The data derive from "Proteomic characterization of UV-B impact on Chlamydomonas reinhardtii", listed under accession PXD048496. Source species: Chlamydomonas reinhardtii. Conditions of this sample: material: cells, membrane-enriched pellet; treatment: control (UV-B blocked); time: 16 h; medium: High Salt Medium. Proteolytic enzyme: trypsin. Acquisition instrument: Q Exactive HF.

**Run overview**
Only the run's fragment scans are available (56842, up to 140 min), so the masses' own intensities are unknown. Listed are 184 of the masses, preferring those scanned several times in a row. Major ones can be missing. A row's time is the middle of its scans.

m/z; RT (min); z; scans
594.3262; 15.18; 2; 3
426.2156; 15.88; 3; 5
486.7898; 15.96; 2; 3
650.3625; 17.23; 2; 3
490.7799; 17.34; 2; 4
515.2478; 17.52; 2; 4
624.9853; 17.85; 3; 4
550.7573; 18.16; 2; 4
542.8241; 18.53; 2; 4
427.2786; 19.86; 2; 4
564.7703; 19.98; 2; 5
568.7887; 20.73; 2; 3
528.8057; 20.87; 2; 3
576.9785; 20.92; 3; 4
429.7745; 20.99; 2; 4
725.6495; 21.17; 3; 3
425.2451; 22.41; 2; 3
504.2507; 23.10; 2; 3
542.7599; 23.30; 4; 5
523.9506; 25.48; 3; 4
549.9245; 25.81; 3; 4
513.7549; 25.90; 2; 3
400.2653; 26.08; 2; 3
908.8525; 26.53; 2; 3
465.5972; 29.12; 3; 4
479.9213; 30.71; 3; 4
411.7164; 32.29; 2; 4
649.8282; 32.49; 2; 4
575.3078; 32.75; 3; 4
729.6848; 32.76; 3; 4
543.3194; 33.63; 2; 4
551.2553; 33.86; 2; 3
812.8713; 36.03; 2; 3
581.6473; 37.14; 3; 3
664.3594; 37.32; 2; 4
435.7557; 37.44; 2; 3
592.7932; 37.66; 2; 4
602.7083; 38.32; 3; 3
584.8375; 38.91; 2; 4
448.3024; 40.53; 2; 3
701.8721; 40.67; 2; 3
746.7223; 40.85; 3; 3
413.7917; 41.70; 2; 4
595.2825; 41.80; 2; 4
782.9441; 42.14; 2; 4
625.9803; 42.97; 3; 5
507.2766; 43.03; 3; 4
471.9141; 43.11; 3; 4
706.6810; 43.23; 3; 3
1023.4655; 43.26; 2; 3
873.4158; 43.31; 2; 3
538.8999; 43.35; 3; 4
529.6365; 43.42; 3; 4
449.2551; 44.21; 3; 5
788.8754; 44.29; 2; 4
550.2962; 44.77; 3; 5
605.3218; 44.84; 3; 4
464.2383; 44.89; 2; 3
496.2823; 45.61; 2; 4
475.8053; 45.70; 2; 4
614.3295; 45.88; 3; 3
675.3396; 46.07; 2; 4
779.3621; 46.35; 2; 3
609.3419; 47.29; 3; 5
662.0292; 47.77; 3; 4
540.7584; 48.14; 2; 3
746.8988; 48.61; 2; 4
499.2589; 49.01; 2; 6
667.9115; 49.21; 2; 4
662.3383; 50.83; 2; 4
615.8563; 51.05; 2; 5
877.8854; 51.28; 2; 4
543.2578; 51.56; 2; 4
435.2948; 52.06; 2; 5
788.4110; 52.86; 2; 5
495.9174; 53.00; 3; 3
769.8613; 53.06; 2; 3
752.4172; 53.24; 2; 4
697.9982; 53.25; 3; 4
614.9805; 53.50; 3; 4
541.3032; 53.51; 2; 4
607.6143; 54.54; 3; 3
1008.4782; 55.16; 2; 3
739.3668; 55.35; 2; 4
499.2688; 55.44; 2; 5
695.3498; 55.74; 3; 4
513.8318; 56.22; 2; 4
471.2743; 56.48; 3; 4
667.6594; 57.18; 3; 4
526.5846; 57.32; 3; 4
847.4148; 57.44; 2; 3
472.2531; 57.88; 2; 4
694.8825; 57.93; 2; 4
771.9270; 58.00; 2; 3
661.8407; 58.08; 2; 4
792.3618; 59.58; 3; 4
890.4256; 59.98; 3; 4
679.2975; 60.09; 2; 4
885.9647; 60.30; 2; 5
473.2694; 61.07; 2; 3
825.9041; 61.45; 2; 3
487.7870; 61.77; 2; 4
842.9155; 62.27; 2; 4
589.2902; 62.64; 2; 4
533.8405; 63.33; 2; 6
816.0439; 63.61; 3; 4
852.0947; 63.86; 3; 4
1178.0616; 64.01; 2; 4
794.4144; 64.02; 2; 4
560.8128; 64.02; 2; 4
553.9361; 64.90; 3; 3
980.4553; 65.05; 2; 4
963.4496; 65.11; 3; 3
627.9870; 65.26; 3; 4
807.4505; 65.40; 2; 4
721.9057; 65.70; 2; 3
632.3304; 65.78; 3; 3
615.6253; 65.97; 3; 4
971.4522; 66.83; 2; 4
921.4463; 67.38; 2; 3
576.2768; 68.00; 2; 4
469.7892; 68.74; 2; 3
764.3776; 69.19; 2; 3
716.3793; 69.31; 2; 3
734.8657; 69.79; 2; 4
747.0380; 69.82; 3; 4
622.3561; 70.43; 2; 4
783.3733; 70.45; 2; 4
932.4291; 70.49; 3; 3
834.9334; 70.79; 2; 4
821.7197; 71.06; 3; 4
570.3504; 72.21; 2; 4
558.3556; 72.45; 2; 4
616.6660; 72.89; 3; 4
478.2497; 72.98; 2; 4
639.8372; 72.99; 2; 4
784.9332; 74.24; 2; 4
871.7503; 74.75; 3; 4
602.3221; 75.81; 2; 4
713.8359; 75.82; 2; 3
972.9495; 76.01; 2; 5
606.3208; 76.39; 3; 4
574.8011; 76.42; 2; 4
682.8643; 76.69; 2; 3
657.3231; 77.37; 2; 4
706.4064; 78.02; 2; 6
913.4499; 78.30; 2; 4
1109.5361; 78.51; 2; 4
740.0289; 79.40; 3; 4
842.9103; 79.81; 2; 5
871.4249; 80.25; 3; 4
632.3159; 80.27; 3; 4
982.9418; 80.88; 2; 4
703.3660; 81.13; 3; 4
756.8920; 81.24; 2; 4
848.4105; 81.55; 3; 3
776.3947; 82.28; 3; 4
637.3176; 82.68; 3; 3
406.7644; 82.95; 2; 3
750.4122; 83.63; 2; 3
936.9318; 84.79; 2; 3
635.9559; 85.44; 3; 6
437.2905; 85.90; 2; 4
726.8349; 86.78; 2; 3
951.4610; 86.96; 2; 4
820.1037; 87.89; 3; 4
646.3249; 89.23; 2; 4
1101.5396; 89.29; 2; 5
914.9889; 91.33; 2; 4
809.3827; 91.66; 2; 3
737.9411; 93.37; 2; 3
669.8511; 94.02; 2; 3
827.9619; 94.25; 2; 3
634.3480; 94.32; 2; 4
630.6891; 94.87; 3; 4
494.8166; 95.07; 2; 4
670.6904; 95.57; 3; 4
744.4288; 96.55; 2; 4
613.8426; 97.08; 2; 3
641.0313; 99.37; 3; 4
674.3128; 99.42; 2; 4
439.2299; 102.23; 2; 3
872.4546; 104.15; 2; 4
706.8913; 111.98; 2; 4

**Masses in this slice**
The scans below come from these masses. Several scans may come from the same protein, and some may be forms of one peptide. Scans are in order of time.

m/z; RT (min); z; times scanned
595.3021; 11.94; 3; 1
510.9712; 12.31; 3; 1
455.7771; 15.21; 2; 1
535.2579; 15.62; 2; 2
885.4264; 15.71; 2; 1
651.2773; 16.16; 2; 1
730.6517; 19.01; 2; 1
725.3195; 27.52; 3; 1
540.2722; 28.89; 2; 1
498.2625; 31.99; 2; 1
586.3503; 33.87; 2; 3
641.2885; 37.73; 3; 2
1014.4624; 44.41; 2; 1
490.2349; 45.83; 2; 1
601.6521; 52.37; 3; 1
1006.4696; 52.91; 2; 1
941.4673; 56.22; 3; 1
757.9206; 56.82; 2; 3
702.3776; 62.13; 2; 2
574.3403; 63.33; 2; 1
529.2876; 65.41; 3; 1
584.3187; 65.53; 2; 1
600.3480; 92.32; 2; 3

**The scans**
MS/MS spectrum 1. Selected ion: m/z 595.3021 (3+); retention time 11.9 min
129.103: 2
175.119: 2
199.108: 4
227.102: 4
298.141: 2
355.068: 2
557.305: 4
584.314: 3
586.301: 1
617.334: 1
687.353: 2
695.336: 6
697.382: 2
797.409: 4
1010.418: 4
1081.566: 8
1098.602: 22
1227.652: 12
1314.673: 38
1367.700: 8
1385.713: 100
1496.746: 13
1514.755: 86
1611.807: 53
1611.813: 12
Call: ATPEASEGGATVRPVGER 90%
From: UVR domain-containing protein (CHLRE_02g113700v5, A0A2K3E3A4)
Identified fragments: 175.119 (y1), 199.108 (int(TP)), 227.102 (int(PE)), 298.141 (int(PEA)), 557.305 (y5), 797.409 (y16-18^2+), 1081.566 (y11-17), 1098.602 (y11), 1227.652 (y12), 1314.673 (y13), 1367.700 (y14-18), 1385.713 (y14), 1496.746 (y15-18), 1514.755 (y15), 1611.807 (y16)

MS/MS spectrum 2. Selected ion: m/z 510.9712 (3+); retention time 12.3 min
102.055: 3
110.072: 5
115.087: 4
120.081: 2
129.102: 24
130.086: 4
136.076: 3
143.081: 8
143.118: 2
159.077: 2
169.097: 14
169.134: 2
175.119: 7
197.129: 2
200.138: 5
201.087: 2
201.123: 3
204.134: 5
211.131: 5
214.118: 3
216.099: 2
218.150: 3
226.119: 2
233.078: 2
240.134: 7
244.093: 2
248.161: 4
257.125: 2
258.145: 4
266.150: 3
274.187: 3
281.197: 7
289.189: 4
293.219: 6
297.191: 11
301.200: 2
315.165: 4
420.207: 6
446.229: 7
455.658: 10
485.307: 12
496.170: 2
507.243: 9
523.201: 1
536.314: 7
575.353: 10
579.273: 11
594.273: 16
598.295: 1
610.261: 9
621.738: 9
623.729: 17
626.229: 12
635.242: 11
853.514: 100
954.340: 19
Call: AAAPAPAKPVATPVAAK 90%
From: Nephrocystin 3-like N-terminal domain-containing protein (CHLRE_10g465650v5, A0A2K3DC79)
Identified fragments: 115.087 (a2), 129.102 (y1-18), 130.086 (y1-17), 143.081 (b2), 200.138 (y2-18), 201.123 (y2-17), 214.118 (b3), 218.150 (y2), 240.134 (int(AAP)), 266.150 (int(PAP)), 289.189 (y3), 297.191 (int(PAK)), 485.307 (y5), 575.353 (y12^2+), 853.514 (y9)

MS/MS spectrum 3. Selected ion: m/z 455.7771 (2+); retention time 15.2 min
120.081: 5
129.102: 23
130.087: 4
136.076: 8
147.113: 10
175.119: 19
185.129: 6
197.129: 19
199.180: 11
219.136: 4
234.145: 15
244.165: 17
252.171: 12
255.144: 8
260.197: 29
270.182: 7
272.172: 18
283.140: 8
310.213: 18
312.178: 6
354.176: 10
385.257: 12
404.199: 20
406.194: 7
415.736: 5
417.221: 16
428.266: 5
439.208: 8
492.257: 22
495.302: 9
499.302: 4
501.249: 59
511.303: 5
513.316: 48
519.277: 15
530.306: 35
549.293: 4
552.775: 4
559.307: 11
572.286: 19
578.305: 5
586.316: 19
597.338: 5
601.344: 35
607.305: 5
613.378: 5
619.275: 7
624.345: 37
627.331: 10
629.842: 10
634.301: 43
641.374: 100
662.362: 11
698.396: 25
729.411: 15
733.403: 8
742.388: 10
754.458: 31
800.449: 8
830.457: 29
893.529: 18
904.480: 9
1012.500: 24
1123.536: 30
Call: LPVAVAGAGR 40%
From: Putative group II intron trans-splicing factor Raa1 (raa1, Q5K4K9), if the peptide is right
Identified fragments: 175.119 (y1), 310.213 (b3), 530.306 (y6), 601.344 (y7)

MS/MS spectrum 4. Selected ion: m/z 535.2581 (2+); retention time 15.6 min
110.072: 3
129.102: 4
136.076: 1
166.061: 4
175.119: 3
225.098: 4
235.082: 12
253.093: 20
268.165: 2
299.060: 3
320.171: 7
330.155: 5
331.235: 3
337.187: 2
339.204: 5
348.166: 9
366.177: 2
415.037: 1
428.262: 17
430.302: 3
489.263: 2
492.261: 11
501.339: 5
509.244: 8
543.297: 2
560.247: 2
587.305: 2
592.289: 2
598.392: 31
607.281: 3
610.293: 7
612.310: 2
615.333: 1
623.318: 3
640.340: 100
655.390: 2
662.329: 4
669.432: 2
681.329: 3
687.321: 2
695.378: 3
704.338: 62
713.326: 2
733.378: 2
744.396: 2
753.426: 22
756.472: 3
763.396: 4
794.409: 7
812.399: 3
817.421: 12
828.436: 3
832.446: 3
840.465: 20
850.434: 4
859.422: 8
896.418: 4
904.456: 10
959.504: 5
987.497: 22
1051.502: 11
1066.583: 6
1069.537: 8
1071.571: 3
Call: HDLMTGPNGK 60%
From: Uncharacterized protein (CHLRE_12g514400v5, A0A2K3D3P8), if the peptide is right
Identified fragments: 110.072 (imm H), 129.102 (y1-18), 225.098 (a2), 235.082 (b2-18), 253.093 (b2), 348.166 (b3-18), 366.177 (b3), 687.321 (y7-17), 704.338 (y7), 817.421 (y8)
Probable co-eluting peptide: FQAHQTVLATGGYGR/3 at m/z 535.94, with 175.119 (y1), 509.244 (y5), 610.293 (y6), 681.329 (y7), 812.399 (b7)

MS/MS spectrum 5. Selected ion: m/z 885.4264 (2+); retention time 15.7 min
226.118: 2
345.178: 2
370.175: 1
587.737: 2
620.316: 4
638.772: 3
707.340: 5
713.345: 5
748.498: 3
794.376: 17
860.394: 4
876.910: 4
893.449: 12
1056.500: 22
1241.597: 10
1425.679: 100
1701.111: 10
Call: ATATPSGQYVSSPYGAGR 90%
From: Phosphofructokinase domain-containing protein (CHLRE_06g262900v5, A8HX70)
Identified fragments: 226.118 (b3-18), 345.178 (b4), 370.175 (int(PSGQ)), 620.316 (y6), 707.340 (y7), 713.345 (y14^2+), 794.376 (y8), 860.394 (b9-17), 876.910 (precursor-17^2+), 893.449 (y9), 1056.500 (y10), 1241.597 (y12), 1425.679 (y14)

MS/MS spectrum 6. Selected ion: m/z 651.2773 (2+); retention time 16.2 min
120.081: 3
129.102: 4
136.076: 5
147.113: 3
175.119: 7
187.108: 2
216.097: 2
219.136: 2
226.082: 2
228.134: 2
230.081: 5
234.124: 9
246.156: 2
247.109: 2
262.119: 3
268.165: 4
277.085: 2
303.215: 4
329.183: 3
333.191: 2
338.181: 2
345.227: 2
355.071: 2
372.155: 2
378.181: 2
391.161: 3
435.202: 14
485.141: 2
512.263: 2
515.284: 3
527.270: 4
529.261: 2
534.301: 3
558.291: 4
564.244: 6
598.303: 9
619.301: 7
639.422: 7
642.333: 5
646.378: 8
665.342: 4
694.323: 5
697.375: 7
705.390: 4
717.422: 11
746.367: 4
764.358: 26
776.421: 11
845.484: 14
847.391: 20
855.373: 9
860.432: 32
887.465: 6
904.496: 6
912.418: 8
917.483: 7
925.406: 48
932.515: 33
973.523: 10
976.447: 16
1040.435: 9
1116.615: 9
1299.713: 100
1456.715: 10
Call: NFEM[+15.9949]LSEGC[+57.0215]AK 90%
From: Golgi apparatus protein 1 (CHLRE_12g512000v5, A0A2K3D2H8)
Identified fragments: 120.081 (imm F), 129.102 (y1-18), 147.113 (y1), 234.124 (a2), 262.119 (b2), 378.181 (y3), 391.161 (b3), 435.202 (y4), 564.244 (y5), 764.358 (y7), 976.447 (y9-64), 1040.435 (y9)
Probable co-eluting peptide: SVAALYVAHSAGR/2 at m/z 651.35, with 175.119 (y1), 187.108 (b2), 329.183 (b4), 527.270 (y5), 598.303 (y6), 697.375 (y7), 860.432 (y8), 973.523 (y9)

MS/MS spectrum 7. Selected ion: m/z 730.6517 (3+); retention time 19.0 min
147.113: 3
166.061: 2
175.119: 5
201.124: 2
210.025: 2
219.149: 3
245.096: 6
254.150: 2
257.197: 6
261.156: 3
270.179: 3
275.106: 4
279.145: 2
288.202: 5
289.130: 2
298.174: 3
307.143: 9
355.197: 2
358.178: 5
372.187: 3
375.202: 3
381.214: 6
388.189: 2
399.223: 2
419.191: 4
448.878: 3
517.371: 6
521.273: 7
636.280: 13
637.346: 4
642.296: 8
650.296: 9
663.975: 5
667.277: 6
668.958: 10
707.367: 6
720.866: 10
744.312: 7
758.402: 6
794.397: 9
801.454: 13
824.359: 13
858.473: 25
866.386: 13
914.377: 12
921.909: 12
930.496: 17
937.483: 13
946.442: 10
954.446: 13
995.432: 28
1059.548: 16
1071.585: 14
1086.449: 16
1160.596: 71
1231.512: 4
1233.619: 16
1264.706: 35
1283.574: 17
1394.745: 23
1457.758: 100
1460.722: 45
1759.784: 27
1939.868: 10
Call: ADPM[+15.9949]LYEAC[+57.0215]KEDTETLC[+57.0215]K 90%
From: Golgi apparatus protein 1 (CHLRE_12g512000v5, A0A2K3D2H8)
Identified fragments: 147.113 (y1), 289.130 (y2-18), 307.143 (y2), 521.273 (y4), 636.280 (y15^3+), 866.386 (y7), 995.432 (y8), 1283.574 (y10), 1759.784 (y14), 1939.868 (y16-64)

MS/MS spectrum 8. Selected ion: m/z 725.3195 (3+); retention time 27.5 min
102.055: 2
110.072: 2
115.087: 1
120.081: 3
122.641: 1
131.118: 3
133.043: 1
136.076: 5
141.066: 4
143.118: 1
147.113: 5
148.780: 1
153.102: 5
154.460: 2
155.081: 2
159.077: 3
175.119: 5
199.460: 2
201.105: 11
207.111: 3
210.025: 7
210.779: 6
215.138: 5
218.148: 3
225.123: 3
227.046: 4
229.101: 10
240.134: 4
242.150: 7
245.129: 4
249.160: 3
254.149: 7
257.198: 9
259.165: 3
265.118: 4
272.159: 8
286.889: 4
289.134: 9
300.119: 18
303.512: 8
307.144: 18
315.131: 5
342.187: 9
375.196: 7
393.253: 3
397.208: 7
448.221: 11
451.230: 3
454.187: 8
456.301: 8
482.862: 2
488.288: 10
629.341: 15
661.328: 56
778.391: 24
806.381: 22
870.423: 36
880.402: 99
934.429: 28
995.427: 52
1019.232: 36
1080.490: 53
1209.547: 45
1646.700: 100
Against scan 7, the neutral mass is about 16.00 Da lighter. The peaks in common include that scan's y1, y2 and y8.
Call: ADPMLYEAC[+57.0215]KEDTETLC[+57.0215]K 90%
From: Golgi apparatus protein 1 (CHLRE_12g512000v5, A0A2K3D2H8)
Identified fragments: 102.055 (imm E), 133.043 (imm C(cam)), 136.076 (imm Y), 147.113 (y1), 159.077 (a2), 289.134 (y2-18), 307.144 (y2), 342.187 (int(PML)), 880.402 (y14^2+), 995.427 (y8), 1646.700 (y13)

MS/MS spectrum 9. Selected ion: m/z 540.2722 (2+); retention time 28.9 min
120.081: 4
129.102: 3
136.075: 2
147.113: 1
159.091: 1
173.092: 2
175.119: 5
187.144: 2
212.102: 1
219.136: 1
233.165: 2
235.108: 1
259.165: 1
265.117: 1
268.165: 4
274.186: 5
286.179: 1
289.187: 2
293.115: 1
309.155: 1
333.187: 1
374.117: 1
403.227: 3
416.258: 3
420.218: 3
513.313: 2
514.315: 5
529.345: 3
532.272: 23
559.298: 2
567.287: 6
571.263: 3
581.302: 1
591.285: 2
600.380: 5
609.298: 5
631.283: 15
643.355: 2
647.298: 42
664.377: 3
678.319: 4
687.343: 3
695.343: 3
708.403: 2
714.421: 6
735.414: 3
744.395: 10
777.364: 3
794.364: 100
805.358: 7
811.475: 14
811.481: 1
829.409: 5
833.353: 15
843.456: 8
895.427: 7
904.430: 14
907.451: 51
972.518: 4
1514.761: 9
Call: ATLFDEEVR 99%
From: Golgi apparatus protein 1 (CHLRE_12g512000v5, A0A2K3D2H8)
Identified fragments: 120.081 (imm F), 173.092 (b2), 175.119 (y1), 268.165 (b3-18), 274.186 (y2), 286.179 (b3), 374.117 (int(DEE)), 403.227 (y3), 532.272 (y4), 647.298 (y5), 794.364 (y6), 907.451 (y7)

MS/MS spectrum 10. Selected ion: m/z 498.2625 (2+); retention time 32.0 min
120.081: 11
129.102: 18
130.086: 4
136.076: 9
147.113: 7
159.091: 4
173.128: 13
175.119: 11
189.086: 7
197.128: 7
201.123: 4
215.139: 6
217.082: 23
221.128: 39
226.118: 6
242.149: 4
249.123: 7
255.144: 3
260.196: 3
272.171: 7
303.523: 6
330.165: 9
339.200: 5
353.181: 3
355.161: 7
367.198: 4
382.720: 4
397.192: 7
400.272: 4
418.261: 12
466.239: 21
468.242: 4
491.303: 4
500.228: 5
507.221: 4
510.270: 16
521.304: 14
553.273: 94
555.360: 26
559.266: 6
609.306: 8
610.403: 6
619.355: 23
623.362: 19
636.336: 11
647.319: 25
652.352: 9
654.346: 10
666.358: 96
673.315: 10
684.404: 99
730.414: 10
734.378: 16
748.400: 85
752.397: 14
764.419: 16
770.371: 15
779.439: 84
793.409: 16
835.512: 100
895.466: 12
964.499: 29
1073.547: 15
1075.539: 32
Call: SELLSSFGR 99%
From: MICOS complex subunit MIC60 (CHLRE_08g358950v5, A0A2K3DGB1)
Identified fragments: 120.081 (imm F), 175.119 (y1), 189.086 (a2), 217.082 (b2), 330.165 (b3), 466.239 (y4), 553.273 (y5), 666.358 (y6), 779.439 (y7)

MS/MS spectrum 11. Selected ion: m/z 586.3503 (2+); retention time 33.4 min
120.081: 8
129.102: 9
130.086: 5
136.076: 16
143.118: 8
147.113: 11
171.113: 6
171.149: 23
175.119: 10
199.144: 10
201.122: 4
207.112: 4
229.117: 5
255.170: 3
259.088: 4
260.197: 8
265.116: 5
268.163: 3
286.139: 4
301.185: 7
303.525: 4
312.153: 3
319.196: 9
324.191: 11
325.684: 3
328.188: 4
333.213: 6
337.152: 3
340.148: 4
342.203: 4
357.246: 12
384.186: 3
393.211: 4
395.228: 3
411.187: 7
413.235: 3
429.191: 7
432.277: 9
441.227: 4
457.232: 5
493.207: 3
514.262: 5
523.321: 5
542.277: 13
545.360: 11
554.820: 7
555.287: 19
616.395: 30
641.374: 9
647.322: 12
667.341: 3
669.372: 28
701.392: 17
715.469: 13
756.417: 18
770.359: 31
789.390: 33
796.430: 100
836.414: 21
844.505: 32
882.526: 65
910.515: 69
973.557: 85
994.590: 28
Call: VVEEVALIATK 99%
From: Uncharacterized protein (CHLRE_12g498250v5, A8JGK1)
Identified fragments: 129.102 (y1-18), 130.086 (y1-17), 147.113 (y1), 171.149 (a2), 199.144 (b2), 301.185 (y3-18), 319.196 (y3), 328.188 (b3), 413.235 (int(EVAL)), 432.277 (y4), 457.232 (b4), 545.360 (y5), 616.395 (y6), 715.469 (y7), 844.505 (y8), 973.557 (y9)

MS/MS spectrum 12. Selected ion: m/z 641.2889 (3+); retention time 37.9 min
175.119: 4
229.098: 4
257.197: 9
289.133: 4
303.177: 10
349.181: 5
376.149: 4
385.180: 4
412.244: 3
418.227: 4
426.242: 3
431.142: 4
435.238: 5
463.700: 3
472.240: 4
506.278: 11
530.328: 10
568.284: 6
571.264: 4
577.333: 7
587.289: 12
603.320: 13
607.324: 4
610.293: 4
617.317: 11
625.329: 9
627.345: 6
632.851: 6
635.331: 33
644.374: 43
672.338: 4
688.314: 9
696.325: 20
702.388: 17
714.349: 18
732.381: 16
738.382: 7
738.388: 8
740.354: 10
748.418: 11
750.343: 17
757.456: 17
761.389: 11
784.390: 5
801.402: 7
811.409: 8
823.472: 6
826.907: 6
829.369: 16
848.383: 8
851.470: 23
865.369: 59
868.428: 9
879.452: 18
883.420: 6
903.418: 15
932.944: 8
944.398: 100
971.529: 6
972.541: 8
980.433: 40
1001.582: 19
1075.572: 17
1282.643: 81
Call: C[+39.9949]LTDKIDDIDDEAC[+57.0215]KK 65%
From: Golgi apparatus protein 1 (CHLRE_12g512000v5, A0A2K3D2H8), if the peptide is right
Identified fragments: 229.098 (a2), 257.197 (y2-18), 431.142 (int(DDEA)), 435.238 (y3), 463.700 (b8-18^2+), 472.240 (int(DKID)), 506.278 (y4), 714.349 (b6), 750.343 (y6), 829.369 (b7), 865.369 (y7), 944.398 (b8)

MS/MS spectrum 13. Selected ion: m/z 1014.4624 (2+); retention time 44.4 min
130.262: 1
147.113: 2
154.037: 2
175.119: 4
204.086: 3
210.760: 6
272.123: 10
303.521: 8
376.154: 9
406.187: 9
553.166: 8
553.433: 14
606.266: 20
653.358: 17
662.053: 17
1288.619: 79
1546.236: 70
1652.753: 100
Call: M[+15.9949]EVSNYNNDILLAEAC[+57.0215]R 90%
From: Golgi apparatus protein 1 (CHLRE_12g512000v5, A0A2K3D2H8)
Identified fragments: 175.119 (y1), 272.123 (int(AEA)), 376.154 (b3), 406.187 (y3), 606.266 (y5), 1288.619 (y11), 1652.753 (y14)

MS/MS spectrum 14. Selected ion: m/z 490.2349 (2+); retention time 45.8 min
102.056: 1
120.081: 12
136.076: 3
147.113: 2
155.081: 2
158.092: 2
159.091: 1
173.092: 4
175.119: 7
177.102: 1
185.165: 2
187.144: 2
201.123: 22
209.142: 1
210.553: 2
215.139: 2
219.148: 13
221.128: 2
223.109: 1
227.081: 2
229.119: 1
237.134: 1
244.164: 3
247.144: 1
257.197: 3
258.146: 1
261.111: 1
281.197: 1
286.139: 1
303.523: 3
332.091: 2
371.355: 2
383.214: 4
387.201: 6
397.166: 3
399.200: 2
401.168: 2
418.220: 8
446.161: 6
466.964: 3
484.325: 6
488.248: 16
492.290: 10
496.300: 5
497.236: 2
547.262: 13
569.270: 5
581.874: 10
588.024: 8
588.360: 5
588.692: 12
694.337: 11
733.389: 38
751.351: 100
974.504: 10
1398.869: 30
Call: DIGFEGWR 99%
From: Alpha-amylase (CHLRE_08g385500v5, A0A2K3DID5)
Identified fragments: 102.056 (imm E), 120.081 (imm F), 158.092 (y1-17), 159.091 (imm W), 175.119 (y1), 201.123 (a2), 229.119 (b2), 258.146 (a3), 286.139 (b3), 418.220 (y3), 547.262 (y4), 694.337 (y5), 751.351 (y6)

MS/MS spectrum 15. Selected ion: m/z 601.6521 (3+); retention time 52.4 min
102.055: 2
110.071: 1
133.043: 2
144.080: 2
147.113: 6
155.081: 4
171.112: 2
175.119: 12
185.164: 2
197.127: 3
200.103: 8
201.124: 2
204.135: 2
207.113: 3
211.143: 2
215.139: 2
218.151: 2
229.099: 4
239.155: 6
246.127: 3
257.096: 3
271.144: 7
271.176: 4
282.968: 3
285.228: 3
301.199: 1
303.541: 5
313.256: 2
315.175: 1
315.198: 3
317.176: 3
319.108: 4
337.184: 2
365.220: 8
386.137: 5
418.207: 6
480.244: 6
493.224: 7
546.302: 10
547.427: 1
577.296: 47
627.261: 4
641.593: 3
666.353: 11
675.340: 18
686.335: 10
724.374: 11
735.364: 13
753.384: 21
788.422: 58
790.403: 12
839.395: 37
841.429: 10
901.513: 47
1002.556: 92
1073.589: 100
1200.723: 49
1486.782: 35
Call: AGAVGTC[+57.0215]LATLLEKQDR 99%
From: Golgi apparatus protein 1 (CHLRE_12g512000v5, A0A2K3D2H8)
Identified fragments: 102.055 (imm E), 133.043 (imm C(cam)), 171.112 (int(AV)), 175.119 (y1), 197.127 (int(TL-18)), 200.103 (b3), 215.139 (int(TL)), 319.108 (int(GTC[+57.0215])), 418.207 (y3), 546.302 (y4), 675.340 (y5), 724.374 (y12^2+), 788.422 (y6), 901.513 (y7), 1002.556 (y8), 1073.589 (y9), 1486.782 (y13-18)

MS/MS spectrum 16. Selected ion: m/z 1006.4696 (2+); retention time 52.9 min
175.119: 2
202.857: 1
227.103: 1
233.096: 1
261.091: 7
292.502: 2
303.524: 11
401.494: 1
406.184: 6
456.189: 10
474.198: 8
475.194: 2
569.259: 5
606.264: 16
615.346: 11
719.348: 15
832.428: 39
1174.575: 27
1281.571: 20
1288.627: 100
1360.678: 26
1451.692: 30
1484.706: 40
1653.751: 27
Relative to scan 13, the neutral mass is about 15.99 Da lighter. Shared peaks include that scan's y1, y3, y5 and y11.
Call: MEVSNYNNDILLAEAC[+57.0215]R 90%
From: Golgi apparatus protein 1 (CHLRE_12g512000v5, A0A2K3D2H8)
Identified fragments: 175.119 (y1), 233.096 (a2), 261.091 (b2), 406.184 (y3), 606.264 (y5), 719.348 (y6), 832.428 (y7), 1174.575 (y10), 1288.627 (y11), 1451.692 (y12)

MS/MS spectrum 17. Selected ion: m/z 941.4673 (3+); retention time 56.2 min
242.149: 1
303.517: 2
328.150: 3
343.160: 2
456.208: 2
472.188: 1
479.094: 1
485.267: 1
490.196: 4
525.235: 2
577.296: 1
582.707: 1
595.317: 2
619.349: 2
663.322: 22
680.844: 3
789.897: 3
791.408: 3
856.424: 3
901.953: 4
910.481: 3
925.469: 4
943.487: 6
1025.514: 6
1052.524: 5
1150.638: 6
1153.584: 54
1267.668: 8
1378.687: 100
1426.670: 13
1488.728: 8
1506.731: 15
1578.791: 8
Call: [+27.9949]-SINM[+15.9949]GTLSGVQLAQPQTNFKPYGGNR 35%
From: Uncharacterized protein (CHLRE_12g498250v5, A8JGK1), if the peptide is right
Identified fragments: 242.149 (int(QL)), 343.160 (b3), 472.188 (b4-18), 490.196 (b4), 577.296 (y10^2+), 663.322 (y6), 680.844 (y12-18^2+), 791.408 (y7), 1052.524 (y9), 1153.584 (y10), 1378.687 (y12), 1488.728 (y13-18), 1506.731 (y13)

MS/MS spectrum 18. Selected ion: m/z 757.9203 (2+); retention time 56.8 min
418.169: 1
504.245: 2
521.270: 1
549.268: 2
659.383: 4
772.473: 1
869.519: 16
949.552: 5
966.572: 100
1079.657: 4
Call: FSSNLPPISLGGAVR 90%
From: Uncharacterized protein (CHLRE_10g459250v5, A8I0Y2)
Identified fragments: 418.169 (b4-18), 521.270 (a5), 549.268 (b5), 659.383 (y7), 772.473 (y8), 869.519 (y9), 949.552 (y10-17), 966.572 (y10), 1079.657 (y11)

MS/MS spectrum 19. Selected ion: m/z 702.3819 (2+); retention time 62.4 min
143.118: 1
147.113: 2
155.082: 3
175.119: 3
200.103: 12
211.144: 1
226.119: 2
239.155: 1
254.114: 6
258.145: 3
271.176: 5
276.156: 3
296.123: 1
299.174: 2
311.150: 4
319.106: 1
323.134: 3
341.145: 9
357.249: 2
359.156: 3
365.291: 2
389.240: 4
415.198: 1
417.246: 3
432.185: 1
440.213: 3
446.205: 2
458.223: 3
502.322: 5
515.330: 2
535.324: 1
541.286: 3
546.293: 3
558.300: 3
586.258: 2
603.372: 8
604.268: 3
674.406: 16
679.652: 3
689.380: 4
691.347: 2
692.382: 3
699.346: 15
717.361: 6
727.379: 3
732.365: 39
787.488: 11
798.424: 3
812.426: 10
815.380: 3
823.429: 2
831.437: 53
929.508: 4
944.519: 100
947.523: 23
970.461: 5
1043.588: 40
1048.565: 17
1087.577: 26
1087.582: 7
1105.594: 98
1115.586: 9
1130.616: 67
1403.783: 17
Relative to scan 15, this peptide measures about 399.19 Da lighter. Shared peaks include scan 15's b3. Shifted by that mass: that scan's y4 to 147.113 (y1 here), y5 to 276.156 (y2 here), y6 to 389.240 (y3 here), y7 to 502.322 (y4 here), y8 to 603.372 (y5 here).
Call: AGAVGTC[+57.0215]LATLLEK 99%
From: Golgi apparatus protein 1 (CHLRE_12g512000v5, A0A2K3D2H8)
Identified fragments: 147.113 (y1), 200.103 (b3), 258.145 (y2-18), 271.176 (a4), 276.156 (y2), 299.174 (b4), 319.106 (int(GTC[+57.0215])), 389.240 (y3), 446.205 (int(TC[+57.0215]LA)), 502.322 (y4), 603.372 (y5), 674.406 (y6), 787.488 (y7), 929.508 (y8-18), 947.523 (y8), 1048.565 (y9), 1087.582 (y10-18), 1105.594 (y10)

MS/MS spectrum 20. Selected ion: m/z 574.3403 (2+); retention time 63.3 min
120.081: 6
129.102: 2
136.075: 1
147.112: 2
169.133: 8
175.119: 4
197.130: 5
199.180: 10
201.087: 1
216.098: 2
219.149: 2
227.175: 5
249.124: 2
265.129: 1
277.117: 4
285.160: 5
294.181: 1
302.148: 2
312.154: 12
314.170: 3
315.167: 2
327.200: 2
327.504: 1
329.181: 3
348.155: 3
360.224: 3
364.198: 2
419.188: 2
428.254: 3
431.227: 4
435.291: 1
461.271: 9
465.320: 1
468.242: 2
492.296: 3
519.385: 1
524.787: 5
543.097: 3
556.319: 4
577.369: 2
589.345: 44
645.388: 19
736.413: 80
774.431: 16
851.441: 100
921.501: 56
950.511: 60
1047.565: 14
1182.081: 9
Call: LLFEALTAAAK 99%
From: MICOS complex subunit MIC60 (CHLRE_08g358950v5, A0A2K3DGB1)
Identified fragments: 120.081 (imm F), 129.102 (y1-18), 147.112 (y1), 199.180 (a2), 227.175 (b2), 314.170 (int(EAL)), 315.167 (int(TAAA)), 348.155 (int(FEA)), 360.224 (y4), 461.271 (y5), 556.319 (b5-18), 645.388 (y7), 774.431 (y8), 921.501 (y9)
Probable co-eluting peptide: VPVDFPGFIR/2 at m/z 573.82, with 175.119 (y1), 197.130 (b2), 589.345 (y5), 736.413 (y6), 851.441 (y7), 950.511 (y8), 1047.565 (y9)

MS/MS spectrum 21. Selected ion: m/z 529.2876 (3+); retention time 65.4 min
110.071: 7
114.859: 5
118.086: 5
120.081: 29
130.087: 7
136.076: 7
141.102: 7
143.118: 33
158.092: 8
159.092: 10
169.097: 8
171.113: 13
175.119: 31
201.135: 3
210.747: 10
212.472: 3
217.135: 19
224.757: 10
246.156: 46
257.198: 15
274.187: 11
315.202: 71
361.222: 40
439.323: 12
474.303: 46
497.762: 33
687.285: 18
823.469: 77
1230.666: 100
Call: GIGQPFYHLLVDAR 90%
From: UVR domain-containing protein (CHLRE_02g113700v5, A0A2K3E3A4)
Identified fragments: 110.071 (imm H), 120.081 (imm F), 136.076 (imm Y), 143.118 (a2), 158.092 (y1-17), 171.113 (b2), 175.119 (y1), 246.156 (y2), 823.469 (y7), 1230.666 (y10)

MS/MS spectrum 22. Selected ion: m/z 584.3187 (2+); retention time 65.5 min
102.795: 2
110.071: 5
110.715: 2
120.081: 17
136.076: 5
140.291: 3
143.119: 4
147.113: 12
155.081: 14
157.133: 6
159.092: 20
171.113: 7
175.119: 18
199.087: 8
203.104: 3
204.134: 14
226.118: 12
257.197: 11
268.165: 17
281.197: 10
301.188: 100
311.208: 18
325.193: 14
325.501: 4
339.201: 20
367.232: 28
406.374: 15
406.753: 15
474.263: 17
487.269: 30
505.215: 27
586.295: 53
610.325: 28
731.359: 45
Call: APGLVGWWPGK 99%
From: Alpha-amylase (CHLRE_08g385500v5, A0A2K3DID5)
Identified fragments: 147.113 (y1), 159.092 (imm W), 204.134 (y2), 226.118 (b3), 268.165 (int(PGL)), 301.188 (y3), 311.208 (a4), 339.201 (b4), 367.232 (int(PGLV)), 487.269 (y4)

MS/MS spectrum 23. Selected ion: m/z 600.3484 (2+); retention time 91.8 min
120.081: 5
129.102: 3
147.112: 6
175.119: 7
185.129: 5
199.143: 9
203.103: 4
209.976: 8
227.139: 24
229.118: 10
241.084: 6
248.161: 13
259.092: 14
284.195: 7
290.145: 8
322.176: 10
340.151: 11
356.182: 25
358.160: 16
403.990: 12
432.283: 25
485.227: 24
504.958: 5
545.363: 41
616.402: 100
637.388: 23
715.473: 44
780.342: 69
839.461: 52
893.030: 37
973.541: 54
Against scan 11, this peptide measures about 28.00 Da heavier. Shared peaks include that scan's y1, y4, y5, y6 and y7. Shifted by that mass: that scan's b2 to 227.139, b3 to 356.182, b4 to 485.227.
Call: [+27.9949]-VVEEVALIATK 90%
From: Uncharacterized protein (CHLRE_12g498250v5, A8JGK1)
Identified fragments: 129.102 (y1-18), 147.112 (y1), 185.129 (int(AL)), 199.143 (a2), 227.139 (b2), 229.118 (int(VE)), 241.084 (int(EE-18)), 248.161 (y2), 259.092 (int(EE)), 284.195 (int(VAL)), 340.151 (int(VEE-18)), 356.182 (b3), 358.160 (int(VEE)), 432.283 (y4), 485.227 (b4), 545.363 (y5), 616.402 (y6), 715.473 (y7)

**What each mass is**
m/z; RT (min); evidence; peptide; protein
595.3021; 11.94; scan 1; ATPEASEGGATVRPVGER; UVR domain-containing protein (A0A2K3E3A4)
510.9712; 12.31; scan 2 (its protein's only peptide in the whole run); AAAPAPAKPVATPVAAK; Nephrocystin 3-like N-terminal domain-containing protein (A0A2K3DC79) (rests on one peptide)
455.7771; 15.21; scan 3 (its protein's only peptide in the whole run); LPVAVAGAGR (only a guess); raa1, if the peptide is right (rests on one peptide)
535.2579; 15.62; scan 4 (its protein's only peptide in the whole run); HDLMTGPNGK (uncertain); Uncharacterized protein (A0A2K3D3P8), if the peptide is right (rests on one peptide)
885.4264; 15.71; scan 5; ATATPSGQYVSSPYGAGR; Phosphofructokinase domain-containing protein (A8HX70)
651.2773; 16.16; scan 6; NFEM[+15.9949]LSEGC[+57.0215]AK; Golgi apparatus protein 1 (A0A2K3D2H8)
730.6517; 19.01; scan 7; ADPM[+15.9949]LYEAC[+57.0215]KEDTETLC[+57.0215]K; Golgi apparatus protein 1 (A0A2K3D2H8)
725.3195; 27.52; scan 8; ADPMLYEAC[+57.0215]KEDTETLC[+57.0215]K; Golgi apparatus protein 1 (A0A2K3D2H8)
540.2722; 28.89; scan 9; ATLFDEEVR; Golgi apparatus protein 1 (A0A2K3D2H8)
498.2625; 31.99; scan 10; SELLSSFGR; MICOS complex subunit MIC60 (A0A2K3DGB1)
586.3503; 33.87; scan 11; VVEEVALIATK; Uncharacterized protein (A8JGK1)
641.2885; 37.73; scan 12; C[+39.9949]LTDKIDDIDDEAC[+57.0215]KK (uncertain); Golgi apparatus protein 1 (A0A2K3D2H8), if the peptide is right
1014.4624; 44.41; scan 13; M[+15.9949]EVSNYNNDILLAEAC[+57.0215]R; Golgi apparatus protein 1 (A0A2K3D2H8)
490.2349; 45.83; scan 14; DIGFEGWR; Alpha-amylase (A0A2K3DID5)
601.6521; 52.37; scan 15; AGAVGTC[+57.0215]LATLLEKQDR; Golgi apparatus protein 1 (A0A2K3D2H8)
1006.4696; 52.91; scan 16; MEVSNYNNDILLAEAC[+57.0215]R; Golgi apparatus protein 1 (A0A2K3D2H8)
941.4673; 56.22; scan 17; [+27.9949]-SINM[+15.9949]GTLSGVQLAQPQTNFKPYGGNR (only a guess); Uncharacterized protein (A8JGK1), if the peptide is right
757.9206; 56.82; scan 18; FSSNLPPISLGGAVR; Uncharacterized protein (A8I0Y2)
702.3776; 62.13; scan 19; AGAVGTC[+57.0215]LATLLEK; Golgi apparatus protein 1 (A0A2K3D2H8)
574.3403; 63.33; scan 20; LLFEALTAAAK; MICOS complex subunit MIC60 (A0A2K3DGB1)
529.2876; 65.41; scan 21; GIGQPFYHLLVDAR; UVR domain-containing protein (A0A2K3E3A4)
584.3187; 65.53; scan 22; APGLVGWWPGK; Alpha-amylase (A0A2K3DID5)
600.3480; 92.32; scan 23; [+27.9949]-VVEEVALIATK; Uncharacterized protein (A8JGK1)

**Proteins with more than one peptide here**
- Scans 1 and 21: 2 peptides of UVR domain-containing protein (CHLRE_02g113700v5, A0A2K3E3A4). These scans cover residues 3-20 and 193-206 of its 299 residues.
- Scans 6, 7, 8, 9, 13, 15, 16 and 19: 6 peptides of Golgi apparatus protein 1 (CHLRE_12g512000v5, A0A2K3D2H8). These scans cover residues 381-398, 605-613, 738-754, 899-909 and 951-967 of its 1094 residues. Scan 12 may belong here too.
- Scans 10 and 20: 2 peptides of MICOS complex subunit MIC60 (CHLRE_08g358950v5, A0A2K3DGB1). These scans cover residues 495-505 and 664-672 of its 791 residues.
- Scans 14 and 22: 2 peptides of Alpha-amylase (CHLRE_08g385500v5, A0A2K3DID5). These scans cover residues 166-173 and 266-276 of its 405 residues.